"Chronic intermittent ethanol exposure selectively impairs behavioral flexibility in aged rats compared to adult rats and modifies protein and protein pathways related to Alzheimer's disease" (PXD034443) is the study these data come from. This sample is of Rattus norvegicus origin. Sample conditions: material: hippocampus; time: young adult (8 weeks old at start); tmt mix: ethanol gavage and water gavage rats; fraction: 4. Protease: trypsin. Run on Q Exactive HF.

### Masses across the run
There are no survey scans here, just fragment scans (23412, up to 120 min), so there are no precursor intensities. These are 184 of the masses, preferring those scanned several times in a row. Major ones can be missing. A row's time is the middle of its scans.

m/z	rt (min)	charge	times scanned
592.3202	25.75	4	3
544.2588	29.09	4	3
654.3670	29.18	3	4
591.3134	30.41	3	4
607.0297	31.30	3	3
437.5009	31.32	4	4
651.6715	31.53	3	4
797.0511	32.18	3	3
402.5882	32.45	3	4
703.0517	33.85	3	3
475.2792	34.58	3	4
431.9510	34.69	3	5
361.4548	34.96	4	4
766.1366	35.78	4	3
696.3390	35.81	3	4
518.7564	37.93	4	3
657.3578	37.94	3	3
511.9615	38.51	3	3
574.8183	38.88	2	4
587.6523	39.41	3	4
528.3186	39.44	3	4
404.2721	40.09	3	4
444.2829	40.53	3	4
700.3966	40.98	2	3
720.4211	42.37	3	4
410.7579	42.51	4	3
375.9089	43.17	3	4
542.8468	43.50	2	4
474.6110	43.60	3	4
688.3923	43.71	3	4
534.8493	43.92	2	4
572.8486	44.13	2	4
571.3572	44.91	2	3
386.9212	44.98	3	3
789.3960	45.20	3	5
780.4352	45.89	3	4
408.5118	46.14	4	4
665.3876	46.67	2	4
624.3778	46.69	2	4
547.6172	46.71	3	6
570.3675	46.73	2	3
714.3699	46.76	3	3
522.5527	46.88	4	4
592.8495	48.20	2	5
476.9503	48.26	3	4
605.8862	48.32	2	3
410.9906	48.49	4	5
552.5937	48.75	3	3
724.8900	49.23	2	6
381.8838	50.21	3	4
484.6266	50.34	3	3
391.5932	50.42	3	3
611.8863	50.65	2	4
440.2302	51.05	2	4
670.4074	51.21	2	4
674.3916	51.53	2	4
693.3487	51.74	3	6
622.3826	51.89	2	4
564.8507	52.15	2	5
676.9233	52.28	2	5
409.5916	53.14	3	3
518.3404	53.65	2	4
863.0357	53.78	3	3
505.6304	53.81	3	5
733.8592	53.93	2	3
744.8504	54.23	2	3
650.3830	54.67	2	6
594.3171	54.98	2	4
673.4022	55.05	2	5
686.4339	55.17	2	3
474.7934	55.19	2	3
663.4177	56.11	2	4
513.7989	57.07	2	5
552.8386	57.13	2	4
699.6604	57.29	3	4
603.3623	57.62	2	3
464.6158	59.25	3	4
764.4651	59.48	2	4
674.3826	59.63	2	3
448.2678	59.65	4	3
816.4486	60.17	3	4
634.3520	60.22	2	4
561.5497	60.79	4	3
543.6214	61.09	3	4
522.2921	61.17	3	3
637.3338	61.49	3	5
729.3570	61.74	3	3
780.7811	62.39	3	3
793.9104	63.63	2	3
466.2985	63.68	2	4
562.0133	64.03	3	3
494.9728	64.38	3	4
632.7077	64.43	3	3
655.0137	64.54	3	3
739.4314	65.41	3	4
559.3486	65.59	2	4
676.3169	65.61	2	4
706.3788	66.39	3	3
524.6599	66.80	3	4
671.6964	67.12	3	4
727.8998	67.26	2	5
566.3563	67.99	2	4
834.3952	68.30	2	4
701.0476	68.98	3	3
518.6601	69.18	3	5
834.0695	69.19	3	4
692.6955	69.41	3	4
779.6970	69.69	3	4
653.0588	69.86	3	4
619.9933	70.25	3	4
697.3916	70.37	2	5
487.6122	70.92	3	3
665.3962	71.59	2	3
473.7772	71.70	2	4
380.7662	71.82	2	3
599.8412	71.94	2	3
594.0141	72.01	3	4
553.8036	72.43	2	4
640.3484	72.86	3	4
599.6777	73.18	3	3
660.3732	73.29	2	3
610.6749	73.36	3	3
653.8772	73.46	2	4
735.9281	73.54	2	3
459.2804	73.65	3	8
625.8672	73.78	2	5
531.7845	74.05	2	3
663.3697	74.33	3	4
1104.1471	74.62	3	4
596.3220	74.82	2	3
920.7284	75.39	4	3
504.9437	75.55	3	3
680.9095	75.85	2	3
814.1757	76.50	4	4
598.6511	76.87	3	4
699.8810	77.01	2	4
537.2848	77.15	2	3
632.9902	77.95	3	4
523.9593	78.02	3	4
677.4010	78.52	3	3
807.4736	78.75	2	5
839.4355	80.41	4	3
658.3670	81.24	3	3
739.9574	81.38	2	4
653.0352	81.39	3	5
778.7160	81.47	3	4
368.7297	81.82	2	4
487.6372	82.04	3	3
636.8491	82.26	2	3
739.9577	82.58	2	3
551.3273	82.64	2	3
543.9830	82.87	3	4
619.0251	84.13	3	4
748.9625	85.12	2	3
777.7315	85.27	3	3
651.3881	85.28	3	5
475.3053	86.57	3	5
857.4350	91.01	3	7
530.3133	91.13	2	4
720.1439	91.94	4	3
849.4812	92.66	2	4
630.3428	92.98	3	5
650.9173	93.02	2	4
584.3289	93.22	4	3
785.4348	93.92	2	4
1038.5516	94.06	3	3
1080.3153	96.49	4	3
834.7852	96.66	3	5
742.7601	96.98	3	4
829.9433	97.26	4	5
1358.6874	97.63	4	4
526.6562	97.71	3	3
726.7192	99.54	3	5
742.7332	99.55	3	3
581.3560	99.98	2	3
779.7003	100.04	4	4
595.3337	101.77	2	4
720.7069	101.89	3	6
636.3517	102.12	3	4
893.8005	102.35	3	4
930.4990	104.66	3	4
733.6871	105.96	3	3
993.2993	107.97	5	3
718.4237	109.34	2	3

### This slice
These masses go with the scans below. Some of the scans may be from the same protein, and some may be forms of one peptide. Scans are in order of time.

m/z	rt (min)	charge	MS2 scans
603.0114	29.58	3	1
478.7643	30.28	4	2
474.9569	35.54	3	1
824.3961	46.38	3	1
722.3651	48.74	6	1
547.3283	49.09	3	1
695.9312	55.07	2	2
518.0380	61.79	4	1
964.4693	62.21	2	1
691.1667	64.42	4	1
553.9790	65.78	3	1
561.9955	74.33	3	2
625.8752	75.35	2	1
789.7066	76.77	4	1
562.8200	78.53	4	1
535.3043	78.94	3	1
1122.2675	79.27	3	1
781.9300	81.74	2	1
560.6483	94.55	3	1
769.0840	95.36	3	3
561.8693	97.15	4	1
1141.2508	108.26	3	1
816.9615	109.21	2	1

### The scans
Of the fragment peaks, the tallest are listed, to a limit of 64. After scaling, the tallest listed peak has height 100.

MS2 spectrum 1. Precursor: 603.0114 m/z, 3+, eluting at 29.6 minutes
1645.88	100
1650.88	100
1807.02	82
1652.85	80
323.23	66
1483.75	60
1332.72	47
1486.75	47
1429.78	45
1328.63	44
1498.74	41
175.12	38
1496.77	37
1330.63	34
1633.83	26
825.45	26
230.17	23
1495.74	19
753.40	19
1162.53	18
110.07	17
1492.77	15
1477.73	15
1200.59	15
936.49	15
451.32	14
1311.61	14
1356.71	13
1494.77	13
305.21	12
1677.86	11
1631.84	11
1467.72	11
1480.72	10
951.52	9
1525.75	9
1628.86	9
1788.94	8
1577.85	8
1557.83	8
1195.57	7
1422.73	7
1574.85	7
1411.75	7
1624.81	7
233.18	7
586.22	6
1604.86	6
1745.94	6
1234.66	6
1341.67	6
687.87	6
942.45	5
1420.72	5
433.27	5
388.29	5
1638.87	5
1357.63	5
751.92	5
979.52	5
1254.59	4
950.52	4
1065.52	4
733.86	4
Annotation:
| m/z | ion |
|---|---|
| 305.21 | whole tag |
| 433.27 | b1 |
| 451.32 | y1 |
| 687.87 | y6++ |
| 942.45 | y5 |
| 1356.71 | b6 |
| 1807.02 | p |
Best hit: (tmtpro)-QK(tmtpro)EC(cam)SDK(tmtpro)
Confidence: very likely
Protein: Unc-80 homolog, NALCN channel complex subunit (Unc80, D3ZXX3)

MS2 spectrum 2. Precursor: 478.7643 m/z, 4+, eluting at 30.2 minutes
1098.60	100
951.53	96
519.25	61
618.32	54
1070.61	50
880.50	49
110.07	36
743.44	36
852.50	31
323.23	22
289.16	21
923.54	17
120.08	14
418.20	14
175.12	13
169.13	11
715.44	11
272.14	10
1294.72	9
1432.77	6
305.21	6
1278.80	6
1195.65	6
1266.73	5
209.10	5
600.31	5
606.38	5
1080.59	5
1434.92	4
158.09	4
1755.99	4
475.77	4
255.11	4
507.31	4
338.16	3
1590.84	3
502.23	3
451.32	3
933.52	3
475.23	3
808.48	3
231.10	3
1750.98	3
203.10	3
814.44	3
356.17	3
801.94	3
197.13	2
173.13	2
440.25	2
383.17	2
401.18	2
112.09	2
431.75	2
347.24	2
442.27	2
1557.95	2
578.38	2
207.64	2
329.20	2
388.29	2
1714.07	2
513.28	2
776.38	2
Annotation:
| m/z | ion |
|---|---|
| 110.07 | imm. H |
| 112.09 | imm. R-NH3 |
| 120.08 | imm. F |
| 158.09 | y1-NH3 |
| 169.13 | internal PV-CO |
| 175.12 | y1 |
| 197.13 | internal PV |
| 203.10 | internal TE-CO |
| 209.10 | internal HA |
| 231.10 | internal TE |
| 272.14 | y2-NH3 |
| 289.16 | y2 |
| 305.21 | whole tag |
| 356.17 | internal HAF |
| 401.18 | y3-NH3 |
| 418.20 | y3 |
| 431.75 | b5-H2O++ |
| 502.23 | y4-NH3 |
| 507.31 | b2 |
| 519.25 | y4 |
| 578.38 | a3 |
| 600.31 | y5-H2O |
| 606.38 | b3 |
| 618.32 | y5 |
| 715.44 | a4 |
| 743.44 | b4 |
| 814.44 | y7 |
| 852.50 | a5 |
| 880.50 | b5 |
| 923.54 | a6 |
| 933.52 | b6-H2O |
| 951.53 | b6 |
| 1070.61 | a7 |
| 1080.59 | b7-H2O |
| 1098.60 | b7 |
| 1195.65 | b8 |
| 1266.73 | a9 |
| 1294.72 | b9 |
Best hit: (tmtpro)-TTVHHAFPVVTENR
Confidence: near certain
Protein: Chloride channel protein (Clcn6, A6IU39)

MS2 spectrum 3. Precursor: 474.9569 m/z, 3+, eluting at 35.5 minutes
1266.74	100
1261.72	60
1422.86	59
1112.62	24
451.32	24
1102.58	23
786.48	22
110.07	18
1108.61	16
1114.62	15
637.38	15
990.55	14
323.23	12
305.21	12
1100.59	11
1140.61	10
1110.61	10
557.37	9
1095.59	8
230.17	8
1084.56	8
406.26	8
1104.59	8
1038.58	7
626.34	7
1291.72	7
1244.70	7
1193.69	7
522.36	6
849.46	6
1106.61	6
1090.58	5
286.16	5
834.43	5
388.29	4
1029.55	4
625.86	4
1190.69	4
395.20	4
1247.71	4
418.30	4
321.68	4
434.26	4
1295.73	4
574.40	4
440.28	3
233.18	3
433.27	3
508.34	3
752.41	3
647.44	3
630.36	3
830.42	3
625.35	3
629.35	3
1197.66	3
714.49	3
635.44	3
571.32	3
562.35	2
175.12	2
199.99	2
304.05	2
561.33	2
Annotation: -
Best hit: not identified

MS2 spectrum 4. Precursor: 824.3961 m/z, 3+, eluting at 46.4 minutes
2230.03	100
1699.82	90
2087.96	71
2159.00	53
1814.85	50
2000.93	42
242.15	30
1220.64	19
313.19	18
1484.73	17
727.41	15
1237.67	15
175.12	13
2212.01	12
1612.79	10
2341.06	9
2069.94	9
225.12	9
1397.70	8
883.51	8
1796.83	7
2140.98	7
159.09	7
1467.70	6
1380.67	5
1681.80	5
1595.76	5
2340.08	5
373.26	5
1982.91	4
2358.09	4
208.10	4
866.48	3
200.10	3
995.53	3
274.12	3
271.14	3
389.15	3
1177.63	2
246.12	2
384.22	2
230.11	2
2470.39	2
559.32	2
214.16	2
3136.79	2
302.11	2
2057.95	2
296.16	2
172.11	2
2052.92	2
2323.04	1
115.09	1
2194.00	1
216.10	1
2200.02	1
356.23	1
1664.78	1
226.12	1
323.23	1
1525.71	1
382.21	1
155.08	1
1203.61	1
Annotation:
| m/z | ion |
|---|---|
| 159.09 | imm. W |
| 172.11 | internal QA-CO |
| 175.12 | y1 |
| 200.10 | internal QA |
| 214.16 | a2 |
| 216.10 | internal SQ |
| 225.12 | b2-NH3 |
| 226.12 | internal PQ |
| 230.11 | internal AAS |
| 242.15 | b2 |
| 246.12 | internal SW-CO |
| 271.14 | internal QAA |
| 274.12 | internal SW |
| 296.16 | b3-NH3 |
| 302.11 | internal WD |
| 313.19 | b3 |
| 356.23 | y3-NH3 |
| 373.26 | y3 |
| 384.22 | b4 |
| 389.15 | internal SWD |
| 559.32 | y5 |
| 727.41 | y7 |
| 866.48 | y8-NH3 |
| 883.51 | y8 |
| 995.53 | y9-NH3 |
| 1220.64 | y11-NH3 |
| 1237.67 | y11 |
| 1380.67 | y12-NH3 |
| 1397.70 | y12 |
| 1467.70 | y13-NH3 |
| 1484.73 | y13 |
| 1595.76 | y14-NH3 |
| 1612.79 | y14 |
| 1681.80 | y15-H2O |
| 1699.82 | y15 |
| 1796.83 | y16-H2O |
| 1814.85 | y16 |
| 1982.91 | y17-H2O |
| 2000.93 | y17 |
| 2069.94 | y18-H2O |
| 2087.96 | y18 |
| 2140.98 | y19-H2O |
| 2159.00 | y19 |
| 2212.01 | y20-H2O |
| 2230.03 | y20 |
| 2340.08 | y21-H2O |
| 2341.06 | y21-NH3 |
| 2358.09 | y21 |
Best hit: LQAASWDSQSC(cam)PQERPAGEVVR
Confidence: near certain
Protein: Megalencephalic leukoencephalopathy with subcortical cysts 1 homolog (Human) (Predicted) (Mlc1, A6K7I4)

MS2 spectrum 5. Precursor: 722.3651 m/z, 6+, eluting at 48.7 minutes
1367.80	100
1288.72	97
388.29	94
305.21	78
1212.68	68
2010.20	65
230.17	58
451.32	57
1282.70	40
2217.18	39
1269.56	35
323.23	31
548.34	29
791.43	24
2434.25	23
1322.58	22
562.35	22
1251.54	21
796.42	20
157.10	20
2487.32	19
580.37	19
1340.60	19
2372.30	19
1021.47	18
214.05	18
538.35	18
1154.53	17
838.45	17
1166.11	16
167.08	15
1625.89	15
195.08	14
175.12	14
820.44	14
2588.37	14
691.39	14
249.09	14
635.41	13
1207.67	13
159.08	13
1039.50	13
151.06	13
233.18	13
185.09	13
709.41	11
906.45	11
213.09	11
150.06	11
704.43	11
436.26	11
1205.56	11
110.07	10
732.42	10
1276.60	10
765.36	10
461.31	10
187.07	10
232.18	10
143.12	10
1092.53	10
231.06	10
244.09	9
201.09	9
Annotation: -
Best hit: no confident match

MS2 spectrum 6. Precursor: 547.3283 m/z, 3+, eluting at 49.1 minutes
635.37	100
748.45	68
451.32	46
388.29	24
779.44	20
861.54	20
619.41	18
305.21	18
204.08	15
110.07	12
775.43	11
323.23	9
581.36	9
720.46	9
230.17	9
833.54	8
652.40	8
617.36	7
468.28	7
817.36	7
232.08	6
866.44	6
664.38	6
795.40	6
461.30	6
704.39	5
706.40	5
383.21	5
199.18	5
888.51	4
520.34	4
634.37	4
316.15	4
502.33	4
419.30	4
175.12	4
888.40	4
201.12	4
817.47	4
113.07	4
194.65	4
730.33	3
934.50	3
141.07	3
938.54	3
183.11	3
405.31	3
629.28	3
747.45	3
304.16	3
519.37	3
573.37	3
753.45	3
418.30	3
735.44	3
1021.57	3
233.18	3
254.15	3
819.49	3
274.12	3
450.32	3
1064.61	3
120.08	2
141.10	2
Annotation:
| m/z | ion |
|---|---|
| 204.08 | internal C(cam)A-CO |
| 232.08 | internal C(cam)A |
| 274.12 | internal IC(cam) |
| 305.21 | whole tag |
| 316.15 | internal SDL |
| 405.31 | a1 |
| 451.32 | y1 |
| 502.33 | b2-H2O |
| 520.34 | b2 |
| 617.36 | b3-H2O |
| 619.41 | y3 |
| 635.37 | b3 |
| 720.46 | a4 |
| 748.45 | b4 |
| 779.44 | y4 |
| 833.54 | a5 |
| 861.54 | b5 |
| 1021.57 | b6 |
Best hit: K(tmtpro)SDLIC(cam)APK(tmtpro)
Confidence: very likely
Protein: Coronin (Coro1c, A6J220)

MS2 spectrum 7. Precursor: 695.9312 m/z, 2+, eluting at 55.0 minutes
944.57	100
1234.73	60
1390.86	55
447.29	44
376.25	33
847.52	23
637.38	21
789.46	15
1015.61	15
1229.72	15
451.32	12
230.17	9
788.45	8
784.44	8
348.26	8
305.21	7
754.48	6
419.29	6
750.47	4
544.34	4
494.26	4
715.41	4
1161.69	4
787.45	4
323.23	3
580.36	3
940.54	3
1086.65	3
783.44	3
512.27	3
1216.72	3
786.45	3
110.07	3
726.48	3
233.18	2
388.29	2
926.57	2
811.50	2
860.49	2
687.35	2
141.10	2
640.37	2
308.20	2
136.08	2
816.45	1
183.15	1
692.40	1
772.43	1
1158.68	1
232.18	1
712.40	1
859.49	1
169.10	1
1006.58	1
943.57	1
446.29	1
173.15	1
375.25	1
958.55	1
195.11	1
Annotation:
| m/z | ion |
|---|---|
| 141.10 | internal AP-CO |
| 169.10 | internal AP |
| 195.11 | internal PP |
| 305.21 | whole tag |
| 308.20 | internal PPI |
| 348.26 | a1 |
| 376.25 | b1 |
| 419.29 | a2 |
| 447.29 | b2 |
| 451.32 | y1 |
| 494.26 | internal PPIGE |
| 544.34 | b3 |
| 580.36 | y2 |
| 637.38 | y3 |
| 726.48 | a5 |
| 750.47 | y4 |
| 754.48 | b5 |
| 811.50 | b6 |
| 847.52 | y5 |
| 926.57 | y6-H2O |
| 940.54 | b7 |
| 944.57 | y6 |
| 1015.61 | y7 |
| 1390.86 | p |
Best hit: (tmtpro)-AAPPIGEK(tmtpro)
Confidence: near certain
Protein: Neuroligin-3 (Nlgn3, Q62889)

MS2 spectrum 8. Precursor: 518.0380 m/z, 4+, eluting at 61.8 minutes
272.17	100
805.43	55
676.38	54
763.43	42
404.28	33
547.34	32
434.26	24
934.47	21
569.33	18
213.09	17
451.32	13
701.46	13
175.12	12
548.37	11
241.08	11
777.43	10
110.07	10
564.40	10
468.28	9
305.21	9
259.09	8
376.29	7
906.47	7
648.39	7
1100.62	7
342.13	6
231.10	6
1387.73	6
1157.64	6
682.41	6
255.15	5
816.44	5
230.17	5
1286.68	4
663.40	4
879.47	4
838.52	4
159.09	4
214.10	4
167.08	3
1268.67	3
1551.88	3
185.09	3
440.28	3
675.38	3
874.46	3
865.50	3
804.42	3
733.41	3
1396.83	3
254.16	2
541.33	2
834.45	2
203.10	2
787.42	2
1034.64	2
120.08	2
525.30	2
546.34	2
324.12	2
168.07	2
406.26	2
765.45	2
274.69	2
Annotation:
| m/z | ion |
|---|---|
| 110.07 | imm. H |
| 120.08 | imm. F |
| 305.21 | whole tag |
| 440.28 | a1 |
| 451.32 | y1 |
| 468.28 | b1 |
| 541.33 | a2 |
| 564.40 | y2 |
| 569.33 | b2 |
| 682.41 | b3 |
| 701.46 | y3 |
| 765.45 | b4-H2O |
| 838.52 | y4 |
| 1100.62 | y6 |
| 1157.64 | y7 |
| 1268.67 | y8-H2O |
| 1286.68 | y8 |
| 1387.73 | y9 |
Best hit: (tmtpro)-YTLTEGDFHHLK(tmtpro)
Confidence: near certain
Protein: CACN subunit beta associated regulatory protein (Cbarp, F1MAS1)

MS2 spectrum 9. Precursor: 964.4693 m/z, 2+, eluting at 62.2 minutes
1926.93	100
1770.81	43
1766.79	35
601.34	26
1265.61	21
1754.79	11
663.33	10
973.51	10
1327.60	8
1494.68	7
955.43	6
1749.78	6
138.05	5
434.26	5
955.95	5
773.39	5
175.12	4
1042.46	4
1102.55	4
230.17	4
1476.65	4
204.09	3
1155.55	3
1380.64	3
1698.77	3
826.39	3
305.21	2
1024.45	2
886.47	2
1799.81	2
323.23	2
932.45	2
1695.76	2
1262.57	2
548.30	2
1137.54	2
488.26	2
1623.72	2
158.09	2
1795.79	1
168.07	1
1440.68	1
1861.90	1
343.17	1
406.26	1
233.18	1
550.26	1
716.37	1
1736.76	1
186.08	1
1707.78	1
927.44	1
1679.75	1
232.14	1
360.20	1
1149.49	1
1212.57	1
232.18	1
Annotation:
| m/z | ion |
|---|---|
| 158.09 | y1-NH3 |
| 175.12 | y1 |
| 232.14 | y2 |
| 305.21 | whole tag |
| 343.17 | y3-NH3 |
| 360.20 | y3 |
| 406.26 | a1 |
| 434.26 | b1 |
| 488.26 | y4 |
| 548.30 | b2 |
| 601.34 | y5 |
| 663.33 | b3 |
| 716.37 | y6 |
| 773.39 | y7 |
| 826.39 | b4 |
| 886.47 | y8 |
| 927.44 | a5 |
| 955.43 | b5 |
| 955.95 | p-NH3++ |
| 973.51 | y9 |
| 1024.45 | b6-H2O |
| 1042.46 | b6 |
| 1102.55 | y10 |
| 1137.54 | b7-H2O |
| 1155.55 | b7 |
| 1212.57 | b8 |
| 1265.61 | y11 |
| 1327.60 | b9 |
| 1380.64 | y12 |
| 1440.68 | b10 |
| 1494.68 | y13 |
Best hit: (tmtpro)-ENDYESIGDLQQGR
Confidence: near certain
Protein: Phosphoprotein associated with glycosphingolipid-enriched microdomains 1 (Pag1, Q9JM80)

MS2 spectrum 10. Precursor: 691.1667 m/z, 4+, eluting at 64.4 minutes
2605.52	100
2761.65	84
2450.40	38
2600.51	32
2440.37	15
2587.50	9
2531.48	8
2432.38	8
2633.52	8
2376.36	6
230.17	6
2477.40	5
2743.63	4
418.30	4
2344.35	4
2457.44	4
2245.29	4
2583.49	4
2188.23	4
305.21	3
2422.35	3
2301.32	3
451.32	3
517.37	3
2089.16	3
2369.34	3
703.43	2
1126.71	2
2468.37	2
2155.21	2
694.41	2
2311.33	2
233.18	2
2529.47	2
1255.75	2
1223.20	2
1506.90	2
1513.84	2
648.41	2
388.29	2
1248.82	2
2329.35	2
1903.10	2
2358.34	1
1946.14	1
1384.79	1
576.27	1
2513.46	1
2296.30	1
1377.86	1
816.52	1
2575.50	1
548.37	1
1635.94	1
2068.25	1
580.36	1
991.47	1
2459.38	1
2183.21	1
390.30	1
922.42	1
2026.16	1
Annotation:
| m/z | ion |
|---|---|
| 305.21 | whole tag |
| 390.30 | a1 |
| 418.30 | b1 |
| 451.32 | y1 |
| 517.37 | b2 |
| 580.36 | y2 |
| 694.41 | y3 |
| 703.43 | b4 |
| 816.52 | b5 |
| 1126.71 | y4 |
| 1248.82 | b6 |
| 1255.75 | y5 |
| 1377.86 | b7 |
| 1384.79 | y6 |
| 1506.90 | b8 |
| 1513.84 | y7 |
| 1635.94 | b9 |
| 1946.14 | y8 |
| 2068.25 | b10 |
| 2245.29 | y11 |
| 2311.33 | b12 |
| 2344.35 | y12 |
| 2761.65 | p |
Best hit: (tmtpro)-LVGEIK(tmtpro)EEEK(tmtpro)NEK(tmtpro)
Confidence: very likely
Protein: Protein SGT1 homolog (Sugt1, B0BN85)

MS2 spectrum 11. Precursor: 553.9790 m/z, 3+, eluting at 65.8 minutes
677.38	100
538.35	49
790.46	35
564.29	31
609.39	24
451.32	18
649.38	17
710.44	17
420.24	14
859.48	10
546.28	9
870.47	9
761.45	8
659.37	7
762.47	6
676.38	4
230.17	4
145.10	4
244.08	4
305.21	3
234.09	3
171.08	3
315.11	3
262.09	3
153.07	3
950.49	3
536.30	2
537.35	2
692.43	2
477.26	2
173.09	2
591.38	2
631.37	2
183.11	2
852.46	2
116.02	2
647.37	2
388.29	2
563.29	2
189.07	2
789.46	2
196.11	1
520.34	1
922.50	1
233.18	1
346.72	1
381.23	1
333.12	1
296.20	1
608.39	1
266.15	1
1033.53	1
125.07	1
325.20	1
Annotation:
| m/z | ion |
|---|---|
| 145.10 | internal TA-CO |
| 173.09 | internal TA |
| 234.09 | internal C(cam)T-CO |
| 244.08 | internal C(cam)T-H2O |
| 262.09 | internal C(cam)T |
| 296.20 | y3-H2O++ |
| 305.21 | whole tag |
| 315.11 | internal C(cam)TA-H2O |
| 333.12 | internal C(cam)TA |
| 346.72 | y4-H2O++ |
| 420.24 | b1 |
| 451.32 | y1 |
| 477.26 | b2 |
| 520.34 | y2-H2O |
| 536.30 | a3 |
| 538.35 | y2 |
| 546.28 | b3-H2O |
| 564.29 | b3 |
| 591.38 | y3-H2O |
| 609.39 | y3 |
| 649.38 | a4 |
| 659.37 | b4-H2O |
| 677.38 | b4 |
| 692.43 | y4-H2O |
| 710.44 | y4 |
| 762.47 | a5 |
| 790.46 | b5 |
| 852.46 | y5-H2O |
| 870.47 | y5 |
| 922.50 | a6 |
| 950.49 | b6 |
| 1033.53 | b7-H2O |
Best hit: (tmtpro)-N(deam)GSLIC(cam)TASK(tmtpro)
Confidence: near certain
Protein: Coronin (Coro1c, A6J220)

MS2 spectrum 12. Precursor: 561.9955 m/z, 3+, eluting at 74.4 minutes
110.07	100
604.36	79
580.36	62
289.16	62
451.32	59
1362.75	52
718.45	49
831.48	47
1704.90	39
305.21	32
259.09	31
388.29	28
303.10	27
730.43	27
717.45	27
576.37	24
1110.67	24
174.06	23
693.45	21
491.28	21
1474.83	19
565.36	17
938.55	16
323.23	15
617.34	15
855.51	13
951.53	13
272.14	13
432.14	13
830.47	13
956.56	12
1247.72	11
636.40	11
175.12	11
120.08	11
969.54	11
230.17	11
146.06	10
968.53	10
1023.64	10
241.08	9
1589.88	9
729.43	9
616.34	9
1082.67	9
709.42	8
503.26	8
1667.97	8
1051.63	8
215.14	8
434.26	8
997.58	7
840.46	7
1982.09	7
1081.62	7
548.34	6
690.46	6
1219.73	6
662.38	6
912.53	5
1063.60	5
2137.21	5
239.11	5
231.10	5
Annotation:
| m/z | ion |
|---|---|
| 110.07 | imm. H |
| 175.12 | y1 |
| 272.14 | y2-NH3 |
| 289.16 | y2 |
| 305.21 | whole tag |
| 434.26 | b1 |
| 491.28 | b2 |
| 503.26 | y4 |
| 576.37 | a3 |
| 604.36 | b3 |
| 616.34 | y5 |
| 717.45 | b4 |
| 729.43 | y6 |
| 830.47 | y7 |
Best hit: (tmtpro)-EGIIHTLIVDNR
Confidence: near certain
Protein: Fas apoptotic inhibitory molecule 1 (Faim, Q8R5H8)

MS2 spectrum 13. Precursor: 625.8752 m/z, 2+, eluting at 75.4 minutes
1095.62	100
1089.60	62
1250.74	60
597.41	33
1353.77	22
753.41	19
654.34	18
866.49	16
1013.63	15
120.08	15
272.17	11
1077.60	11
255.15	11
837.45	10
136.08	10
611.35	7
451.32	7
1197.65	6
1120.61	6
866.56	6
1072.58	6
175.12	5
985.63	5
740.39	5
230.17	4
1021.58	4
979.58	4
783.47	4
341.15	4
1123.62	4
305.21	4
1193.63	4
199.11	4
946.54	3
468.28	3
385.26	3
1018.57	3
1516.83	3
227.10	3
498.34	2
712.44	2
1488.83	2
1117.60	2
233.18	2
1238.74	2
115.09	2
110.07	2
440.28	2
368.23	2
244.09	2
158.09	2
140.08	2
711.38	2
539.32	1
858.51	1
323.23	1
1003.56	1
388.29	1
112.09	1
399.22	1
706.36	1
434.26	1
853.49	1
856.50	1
Annotation:
| m/z | ion |
|---|---|
| 112.09 | imm. R-NH3 |
| 136.08 | imm. Y |
| 158.09 | y1-NH3 |
| 175.12 | y1 |
| 255.15 | y2-NH3 |
| 272.17 | y2 |
| 305.21 | whole tag |
| 368.23 | y3-NH3 |
| 385.26 | y3 |
| 399.22 | internal ADVI |
| 440.28 | a1 |
| 468.28 | b1 |
| 498.34 | y4 |
| 539.32 | b2 |
| 597.41 | y5 |
| 654.34 | b3 |
| 712.44 | y6 |
| 753.41 | b4 |
| 783.47 | y7 |
| 866.49 | b5 |
| 979.58 | b6 |
| 1250.74 | p |
Best hit: (tmtpro)-YADVIIPR
Confidence: near certain
Protein: Uridine-cytidine kinase 2 (Uck2, Q9QYG8)
Probably mixed in: (tmtpro)-EK(tmtpro)FPQDYFPEC(cam)K(tmtpro) (4+, m/z 625.84): y1 451.32, y2 611.35, y3 740.39, y4 837.45, b2 866.56, b3 1013.63, b5 1238.74, b6 1353.77, b7 1516.83

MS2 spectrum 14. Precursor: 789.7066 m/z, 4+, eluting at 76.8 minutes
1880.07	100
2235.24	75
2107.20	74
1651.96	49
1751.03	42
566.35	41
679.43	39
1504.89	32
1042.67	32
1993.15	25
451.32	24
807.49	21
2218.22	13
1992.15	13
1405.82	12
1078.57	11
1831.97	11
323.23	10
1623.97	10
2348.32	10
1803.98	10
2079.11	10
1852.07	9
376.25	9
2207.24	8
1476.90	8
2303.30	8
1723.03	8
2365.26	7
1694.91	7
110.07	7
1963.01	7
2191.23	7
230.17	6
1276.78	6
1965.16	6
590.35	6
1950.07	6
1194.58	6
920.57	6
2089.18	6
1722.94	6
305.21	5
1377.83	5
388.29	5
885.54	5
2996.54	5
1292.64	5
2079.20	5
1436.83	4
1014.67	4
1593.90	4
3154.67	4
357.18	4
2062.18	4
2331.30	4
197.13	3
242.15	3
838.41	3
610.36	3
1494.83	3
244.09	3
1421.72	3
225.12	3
Annotation:
| m/z | ion |
|---|---|
| 110.07 | imm. H |
| 242.15 | internal LQ |
| 244.09 | internal NE |
| 305.21 | whole tag |
| 357.18 | internal ELN |
| 376.25 | b1 |
| 451.32 | y1 |
| 566.35 | y2 |
| 610.36 | b3 |
| 679.43 | y3 |
| 807.49 | y4 |
| 920.57 | y5 |
| 1014.67 | a4 |
| 1042.67 | b4 |
| 1276.78 | b6 |
| 1377.83 | a7 |
| 1405.82 | b7 |
| 1476.90 | a8 |
| 1504.89 | b8 |
| 1623.97 | a9 |
| 1651.96 | b9 |
| 1723.03 | a10 |
| 1751.03 | b10 |
| 1852.07 | a11 |
| 1880.07 | b11 |
| 1965.16 | a12 |
| 1993.15 | b12 |
| 2079.20 | a13 |
| 2089.18 | b13-H2O |
| 2107.20 | b13 |
| 2218.22 | b14-H2O |
| 2331.30 | b15-H2O |
Best hit: (tmtpro)-APHK(tmtpro)PHEVFVELNELQLDK(tmtpro)
Confidence: near certain
Protein: Anion exchange protein 2 (Slc4a2, P23347)

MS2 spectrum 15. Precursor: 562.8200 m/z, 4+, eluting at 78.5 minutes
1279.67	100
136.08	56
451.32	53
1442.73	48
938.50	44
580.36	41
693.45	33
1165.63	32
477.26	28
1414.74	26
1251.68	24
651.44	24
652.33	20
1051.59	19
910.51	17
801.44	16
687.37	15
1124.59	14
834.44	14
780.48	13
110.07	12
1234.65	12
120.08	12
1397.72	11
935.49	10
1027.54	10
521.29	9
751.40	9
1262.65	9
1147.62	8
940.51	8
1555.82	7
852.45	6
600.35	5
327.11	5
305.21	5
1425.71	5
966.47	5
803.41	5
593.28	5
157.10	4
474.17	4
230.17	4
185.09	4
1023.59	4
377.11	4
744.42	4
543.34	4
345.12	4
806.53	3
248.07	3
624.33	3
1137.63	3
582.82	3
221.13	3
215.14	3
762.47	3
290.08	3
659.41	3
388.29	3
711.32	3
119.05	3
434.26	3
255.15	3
Annotation:
| m/z | ion |
|---|---|
| 110.07 | imm. H |
| 136.08 | imm. Y |
| 305.21 | whole tag |
| 451.32 | y1 |
| 477.26 | b2 |
| 521.29 | y11+++ |
| 580.36 | y2 |
| 693.45 | y3 |
| 744.42 | b5 |
| 801.44 | b6 |
| 806.53 | y4 |
| 910.51 | a7 |
| 938.50 | b7 |
| 1023.59 | a8 |
| 1051.59 | b8 |
| 1137.63 | a9 |
| 1147.62 | b9-H2O |
| 1165.63 | b9 |
| 1251.68 | a10 |
| 1262.65 | b10-NH3 |
| 1279.67 | b10 |
| 1414.74 | a11 |
| 1425.71 | b11-NH3 |
| 1442.73 | b11 |
| 1555.82 | b12 |
Best hit: (tmtpro)-GDPIGGHINNYLLEK(tmtpro)
Confidence: near certain
Protein: Unconventional myosin-Id (Myo1d, Q63357)

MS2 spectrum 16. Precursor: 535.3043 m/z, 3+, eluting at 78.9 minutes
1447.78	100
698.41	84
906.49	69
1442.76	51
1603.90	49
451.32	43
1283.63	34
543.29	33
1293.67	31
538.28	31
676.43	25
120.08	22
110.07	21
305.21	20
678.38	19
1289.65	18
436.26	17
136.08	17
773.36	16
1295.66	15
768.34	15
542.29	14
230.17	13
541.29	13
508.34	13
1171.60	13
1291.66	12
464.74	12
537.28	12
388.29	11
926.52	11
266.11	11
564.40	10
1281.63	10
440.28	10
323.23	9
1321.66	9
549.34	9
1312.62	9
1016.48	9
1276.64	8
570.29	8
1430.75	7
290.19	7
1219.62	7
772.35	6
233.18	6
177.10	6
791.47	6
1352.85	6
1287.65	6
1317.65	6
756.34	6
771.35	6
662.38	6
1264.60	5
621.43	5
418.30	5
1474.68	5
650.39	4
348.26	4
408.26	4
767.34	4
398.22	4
Annotation: -
Best hit: no peptide assigned

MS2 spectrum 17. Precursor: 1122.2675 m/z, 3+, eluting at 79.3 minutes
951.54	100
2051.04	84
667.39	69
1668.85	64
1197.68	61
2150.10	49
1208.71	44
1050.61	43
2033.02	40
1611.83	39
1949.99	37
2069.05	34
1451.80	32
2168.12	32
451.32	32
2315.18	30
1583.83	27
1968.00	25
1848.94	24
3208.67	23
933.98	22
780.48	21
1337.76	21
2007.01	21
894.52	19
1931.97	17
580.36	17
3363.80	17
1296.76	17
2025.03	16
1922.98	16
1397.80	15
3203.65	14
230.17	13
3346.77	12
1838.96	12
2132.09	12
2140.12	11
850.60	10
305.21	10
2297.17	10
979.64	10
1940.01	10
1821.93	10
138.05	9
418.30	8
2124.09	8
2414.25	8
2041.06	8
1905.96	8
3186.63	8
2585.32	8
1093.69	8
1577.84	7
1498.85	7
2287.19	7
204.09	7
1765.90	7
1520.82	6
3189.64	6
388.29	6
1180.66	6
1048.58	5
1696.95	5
Annotation:
| m/z | ion |
|---|---|
| 305.21 | whole tag |
| 418.30 | b1 |
| 451.32 | y1 |
| 580.36 | y2 |
| 667.39 | y3 |
| 780.48 | y4 |
| 850.60 | b2 |
| 894.52 | y5 |
| 933.98 | b11++ |
| 951.54 | y6 |
| 979.64 | b3 |
| 1050.61 | y7 |
| 1093.69 | b4 |
| 1180.66 | y8-NH3 |
| 1197.68 | y8 |
| 1208.71 | b5 |
| 1296.76 | y9 |
| 1337.76 | b6 |
| 1397.80 | y10 |
| 1451.80 | b7 |
| 1498.85 | y11 |
| 1583.83 | a8 |
| 1611.83 | b8 |
| 1668.85 | b9 |
| 1696.95 | y13 |
| 1765.90 | b10 |
| 1848.94 | b11-H2O |
| 1940.01 | a12 |
| 1949.99 | b12-H2O |
| 1968.00 | b12 |
| 2041.06 | a13 |
| 2051.04 | b13-H2O |
| 2069.05 | b13 |
| 2140.12 | a14 |
| 2150.10 | b14-H2O |
| 2168.12 | b14 |
| 2287.19 | a15 |
| 2297.17 | b15-H2O |
| 2315.18 | b15 |
| 2414.25 | b16 |
| 2585.32 | b18 |
Best hit: (tmtpro)-LK(tmtpro)ENDENC(cam)GPTTTVFVGNISEK(tmtpro)
Confidence: near certain
Protein: RNA-binding protein 25 (Rbm25, A0A8I6GMR5)

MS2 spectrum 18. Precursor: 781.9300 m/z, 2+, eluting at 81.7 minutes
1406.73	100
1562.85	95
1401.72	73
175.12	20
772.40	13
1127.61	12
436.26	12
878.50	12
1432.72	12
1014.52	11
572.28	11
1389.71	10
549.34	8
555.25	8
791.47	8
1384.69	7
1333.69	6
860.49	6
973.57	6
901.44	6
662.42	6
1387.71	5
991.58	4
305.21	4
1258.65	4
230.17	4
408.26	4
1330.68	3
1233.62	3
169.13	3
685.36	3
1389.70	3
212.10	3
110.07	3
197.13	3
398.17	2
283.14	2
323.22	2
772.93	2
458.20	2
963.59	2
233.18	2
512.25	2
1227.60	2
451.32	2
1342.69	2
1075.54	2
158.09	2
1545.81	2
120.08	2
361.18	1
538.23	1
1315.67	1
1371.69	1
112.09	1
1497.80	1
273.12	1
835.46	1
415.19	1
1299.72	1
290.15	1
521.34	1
Annotation:
| m/z | ion |
|---|---|
| 112.09 | imm. R-NH3 |
| 158.09 | y1-NH3 |
| 175.12 | y1 |
| 273.12 | y2-NH3 |
| 283.14 | internal PNA |
| 290.15 | y2 |
| 305.21 | whole tag |
| 361.18 | y3 |
| 398.17 | internal PNAD |
| 408.26 | a1 |
| 436.26 | b1 |
| 458.20 | y4-NH3 |
| 521.34 | a2 |
| 549.34 | b2 |
| 555.25 | y5-NH3 |
| 572.28 | y5 |
| 662.42 | b3 |
| 685.36 | y6 |
| 772.40 | y7 |
| 772.93 | p-H2O++ |
| 791.47 | b4 |
| 860.49 | b5-H2O |
| 878.50 | b5 |
| 901.44 | y8 |
| 963.59 | a6 |
| 973.57 | b6-H2O |
| 991.58 | b6 |
| 1014.52 | y9 |
| 1127.61 | y10 |
| 1562.85 | p |
Best hit: (tmtpro)-MILESIPNADR
Confidence: near certain
Protein: N-alpha-acetyltransferase 35, NatC auxiliary subunit (Naa35, Q6DKG0)

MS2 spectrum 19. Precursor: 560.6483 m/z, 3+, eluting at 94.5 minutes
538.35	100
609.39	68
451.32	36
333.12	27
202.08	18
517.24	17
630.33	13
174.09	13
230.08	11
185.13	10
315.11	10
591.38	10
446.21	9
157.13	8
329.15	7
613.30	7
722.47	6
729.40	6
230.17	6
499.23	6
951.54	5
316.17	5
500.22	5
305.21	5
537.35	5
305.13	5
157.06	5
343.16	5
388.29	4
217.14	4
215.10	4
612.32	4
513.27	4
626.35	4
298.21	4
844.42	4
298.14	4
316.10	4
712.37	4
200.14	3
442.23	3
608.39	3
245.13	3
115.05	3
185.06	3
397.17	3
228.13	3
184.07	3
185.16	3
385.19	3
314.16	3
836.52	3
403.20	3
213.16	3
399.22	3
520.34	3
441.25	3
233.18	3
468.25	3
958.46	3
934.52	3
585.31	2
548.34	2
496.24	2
Annotation:
| m/z | ion |
|---|---|
| 157.13 | internal IA-CO |
| 174.09 | a2 |
| 184.07 | b2-H2O |
| 185.06 | b2-NH3 |
| 185.13 | internal IA |
| 185.16 | internal LV-CO |
| 200.14 | internal NL-CO |
| 202.08 | b2 |
| 213.16 | internal LV |
| 215.10 | internal VD |
| 217.14 | internal MI-CO |
| 228.13 | internal NL |
| 230.08 | internal DN |
| 245.13 | internal MI |
| 298.21 | internal IAL |
| 305.13 | a3 |
| 305.21 | whole tag |
| 315.11 | b3-H2O |
| 316.10 | b3-NH3 |
| 316.17 | internal MIA |
| 329.15 | internal VDN |
| 333.12 | b3 |
| 343.16 | internal DNL |
| 399.22 | internal ALVD |
| 403.20 | internal SMIA |
| 442.23 | internal LVDN |
| 446.21 | b4 |
| 451.32 | y1 |
| 499.23 | b5-H2O |
| 500.22 | b5-NH3 |
| 517.24 | b5 |
| 520.34 | y2-H2O |
| 538.35 | y2 |
| 591.38 | y3-H2O |
| 609.39 | y3 |
| 612.32 | b6-H2O |
| 613.30 | b6-NH3 |
| 630.33 | b6 |
| 712.37 | b7-NH3 |
| 722.47 | y4 |
| 729.40 | b7 |
| 836.52 | y5 |
| 844.42 | b8 |
| 934.52 | y6-NH3 |
| 951.54 | y6 |
| 958.46 | b9 |
Best hit: NSMIALVDNLASK(tmtpro)
Confidence: near certain
Protein: Unconventional myosin-Id (Myo1d, Q63357)

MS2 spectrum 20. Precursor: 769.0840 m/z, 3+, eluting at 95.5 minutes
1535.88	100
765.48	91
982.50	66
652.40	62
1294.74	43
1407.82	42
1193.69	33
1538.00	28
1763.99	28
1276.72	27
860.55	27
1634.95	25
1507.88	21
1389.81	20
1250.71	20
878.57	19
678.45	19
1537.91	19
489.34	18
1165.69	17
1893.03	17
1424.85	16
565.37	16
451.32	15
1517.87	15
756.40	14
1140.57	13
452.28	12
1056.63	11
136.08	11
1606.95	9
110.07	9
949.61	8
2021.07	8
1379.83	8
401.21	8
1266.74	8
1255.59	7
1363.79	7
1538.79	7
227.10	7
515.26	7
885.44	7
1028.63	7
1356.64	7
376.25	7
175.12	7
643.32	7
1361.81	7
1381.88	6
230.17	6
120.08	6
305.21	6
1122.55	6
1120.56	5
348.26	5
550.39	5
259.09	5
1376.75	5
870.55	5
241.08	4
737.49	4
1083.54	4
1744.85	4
Annotation:
| m/z | ion |
|---|---|
| 136.08 | imm. Y |
| 175.12 | y1 |
| 305.21 | whole tag |
| 348.26 | a1 |
| 376.25 | b1 |
| 401.21 | y3 |
| 489.34 | b2 |
| 515.26 | y4 |
| 643.32 | y5 |
| 652.40 | b3 |
| 737.49 | a4 |
| 756.40 | y6 |
| 765.48 | b4 |
| 860.55 | b5-H2O |
| 878.57 | b5 |
| 885.44 | y7 |
| 949.61 | b6 |
| 982.50 | y8 |
| 1083.54 | y9 |
| 1122.55 | y10-H2O |
| 1140.57 | y10 |
| 1255.59 | y11 |
| 1356.64 | y12 |
Best hit: (tmtpro)-ALYLIATN(deam)GTPELQNPER
Confidence: near certain
Protein: Serine/threonine-protein kinase PAK 3 (Pak3, Q62829)

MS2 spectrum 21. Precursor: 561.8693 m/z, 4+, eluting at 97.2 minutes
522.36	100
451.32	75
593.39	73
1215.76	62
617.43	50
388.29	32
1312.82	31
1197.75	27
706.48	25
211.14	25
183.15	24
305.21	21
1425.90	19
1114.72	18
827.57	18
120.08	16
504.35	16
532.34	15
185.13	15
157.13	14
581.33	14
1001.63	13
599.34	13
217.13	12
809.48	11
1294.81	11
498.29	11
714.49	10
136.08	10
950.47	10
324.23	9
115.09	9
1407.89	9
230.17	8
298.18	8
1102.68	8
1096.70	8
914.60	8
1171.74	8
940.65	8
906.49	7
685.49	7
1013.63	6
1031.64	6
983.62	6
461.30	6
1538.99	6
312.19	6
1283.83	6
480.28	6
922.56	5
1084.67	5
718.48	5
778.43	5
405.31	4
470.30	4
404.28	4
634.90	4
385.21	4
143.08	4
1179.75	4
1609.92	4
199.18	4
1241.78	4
Annotation:
| m/z | ion |
|---|---|
| 115.09 | internal AA-CO |
| 143.08 | internal AA |
| 157.13 | a2 |
| 183.15 | internal PL-CO |
| 185.13 | b2 |
| 211.14 | internal PL |
| 298.18 | internal PLS |
| 305.21 | whole tag |
| 312.19 | internal LTP |
| 324.23 | internal PLI |
| 385.21 | internal PLSS |
| 451.32 | y1 |
| 498.29 | internal PLSSL |
| 504.35 | y2-H2O |
| 522.36 | y2 |
| 593.39 | y3 |
| 599.34 | internal PLSSLT |
| 617.43 | b3 |
| 706.48 | y4 |
| 714.49 | b4 |
| 827.57 | b5 |
| 914.60 | b6 |
| 983.62 | b7-H2O |
| 1001.63 | b7 |
| 1096.70 | b8-H2O |
| 1114.72 | b8 |
| 1197.75 | b9-H2O |
| 1215.76 | b9 |
| 1294.81 | b10-H2O |
| 1312.82 | b10 |
| 1407.89 | b11-H2O |
| 1425.90 | b11 |
| 1538.99 | b12 |
Best hit: LAK(tmtpro)PLSSLTPLILAAK(tmtpro)
Confidence: near certain
Protein: Serine/threonine-protein kinase PAK 3 (Pak3, Q62829) (or a close relative)

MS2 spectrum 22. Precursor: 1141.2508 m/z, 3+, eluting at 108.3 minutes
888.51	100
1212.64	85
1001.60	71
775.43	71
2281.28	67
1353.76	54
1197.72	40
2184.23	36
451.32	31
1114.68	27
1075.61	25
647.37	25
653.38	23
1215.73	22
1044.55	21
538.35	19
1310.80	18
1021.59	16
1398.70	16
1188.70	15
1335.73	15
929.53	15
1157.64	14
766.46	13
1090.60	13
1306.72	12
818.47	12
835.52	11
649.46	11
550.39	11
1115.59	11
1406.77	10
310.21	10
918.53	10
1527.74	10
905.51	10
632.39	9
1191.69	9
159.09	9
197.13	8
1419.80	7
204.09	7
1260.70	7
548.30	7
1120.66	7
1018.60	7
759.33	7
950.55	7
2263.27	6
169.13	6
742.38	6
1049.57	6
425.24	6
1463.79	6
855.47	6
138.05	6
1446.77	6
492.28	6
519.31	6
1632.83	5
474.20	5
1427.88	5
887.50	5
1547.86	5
Annotation:
| m/z | ion |
|---|---|
| 159.09 | imm. W |
| 519.31 | b2 |
| 632.39 | b3 |
| 742.38 | y6 |
| 818.47 | b4 |
| 855.47 | y7 |
| 887.50 | b5-H2O |
| 905.51 | b5 |
| 1018.60 | b6 |
| 1075.61 | b7 |
| 1115.59 | y9 |
| 1188.70 | b8 |
| 1212.64 | y10 |
| 1335.73 | b9 |
| 1398.70 | y12 |
| 1406.77 | b10 |
| 1527.74 | y13 |
Best hit: (tmtpro)-VDIWSLGIM(ox)AIEM(ox)VEGEPPYLNENPLR
Confidence: near certain
Protein: Serine/threonine-protein kinase PAK 3 (Pak3, Q62829) (or a close relative)

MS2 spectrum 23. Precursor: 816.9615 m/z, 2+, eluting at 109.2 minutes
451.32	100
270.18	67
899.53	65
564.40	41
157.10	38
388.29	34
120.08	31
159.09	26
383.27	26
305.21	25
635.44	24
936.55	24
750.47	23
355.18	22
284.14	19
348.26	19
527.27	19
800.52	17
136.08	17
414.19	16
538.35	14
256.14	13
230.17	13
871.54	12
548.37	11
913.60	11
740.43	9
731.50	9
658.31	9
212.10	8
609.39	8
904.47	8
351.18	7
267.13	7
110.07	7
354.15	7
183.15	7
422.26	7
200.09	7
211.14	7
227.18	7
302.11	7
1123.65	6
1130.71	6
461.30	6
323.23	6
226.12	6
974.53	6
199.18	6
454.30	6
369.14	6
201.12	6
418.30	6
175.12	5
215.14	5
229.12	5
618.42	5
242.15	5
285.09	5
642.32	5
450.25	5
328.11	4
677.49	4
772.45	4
Annotation: -
Best hit: unidentified

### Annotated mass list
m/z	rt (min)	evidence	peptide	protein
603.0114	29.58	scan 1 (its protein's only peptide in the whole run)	(tmtpro)-QK(tmtpro)EC(cam)SDK(tmtpro)	Unc80 (rests on one peptide)
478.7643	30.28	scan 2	(tmtpro)-TTVHHAFPVVTENR	Clcn6
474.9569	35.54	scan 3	unknown	-
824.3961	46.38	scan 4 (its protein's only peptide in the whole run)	LQAASWDSQSC(cam)PQERPAGEVVR	Mlc1 (rests on one peptide)
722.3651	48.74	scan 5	unknown	-
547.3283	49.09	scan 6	K(tmtpro)SDLIC(cam)APK(tmtpro)	Coro1c
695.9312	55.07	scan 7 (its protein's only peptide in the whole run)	(tmtpro)-AAPPIGEK(tmtpro)	Nlgn3 (rests on one peptide)
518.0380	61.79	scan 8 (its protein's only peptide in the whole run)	(tmtpro)-YTLTEGDFHHLK(tmtpro)	Cbarp (rests on one peptide)
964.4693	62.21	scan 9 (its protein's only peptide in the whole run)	(tmtpro)-ENDYESIGDLQQGR	Pag1 (rests on one peptide)
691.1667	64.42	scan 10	(tmtpro)-LVGEIK(tmtpro)EEEK(tmtpro)NEK(tmtpro)	Sugt1
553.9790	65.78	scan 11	(tmtpro)-N(deam)GSLIC(cam)TASK(tmtpro)	Coro1c
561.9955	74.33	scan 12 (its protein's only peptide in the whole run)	(tmtpro)-EGIIHTLIVDNR	Faim (rests on one peptide)
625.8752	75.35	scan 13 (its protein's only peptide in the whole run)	(tmtpro)-YADVIIPR	Uck2 (rests on one peptide)
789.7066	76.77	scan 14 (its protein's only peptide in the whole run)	(tmtpro)-APHK(tmtpro)PHEVFVELNELQLDK(tmtpro)	Slc4a2 (rests on one peptide)
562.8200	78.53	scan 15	(tmtpro)-GDPIGGHINNYLLEK(tmtpro)	Myo1d
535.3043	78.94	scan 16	unknown	-
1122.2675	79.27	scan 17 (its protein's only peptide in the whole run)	(tmtpro)-LK(tmtpro)ENDENC(cam)GPTTTVFVGNISEK(tmtpro)	Rbm25 (rests on one peptide)
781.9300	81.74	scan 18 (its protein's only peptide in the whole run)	(tmtpro)-MILESIPNADR	Naa35 (rests on one peptide)
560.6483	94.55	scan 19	NSMIALVDNLASK(tmtpro)	Myo1d
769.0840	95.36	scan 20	(tmtpro)-ALYLIATN(deam)GTPELQNPER	Pak3
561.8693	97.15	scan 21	LAK(tmtpro)PLSSLTPLILAAK(tmtpro)	Pak3 (or a close relative)
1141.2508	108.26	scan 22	(tmtpro)-VDIWSLGIM(ox)AIEM(ox)VEGEPPYLNENPLR	Pak3 (or a close relative)
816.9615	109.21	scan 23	unknown	-

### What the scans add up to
- Scans 6 and 11: 2 peptides of Coronin (Coro1c, A6J220). These scans cover residues 185-194 and 419-427 of its 474 residues.
- Scans 15 and 19: 2 peptides of Unconventional myosin-Id (Myo1d, Q63357). These scans cover residues 174-188 and 570-582 of its 1006 residues.
- Scans 20, 21 and 22: 3 peptides of Serine/threonine-protein kinase PAK 3 (Pak3, Q62829). These scans cover residues 443-487 and 521-536 of its 544 residues. 2 of the peptides could also come from a close relative.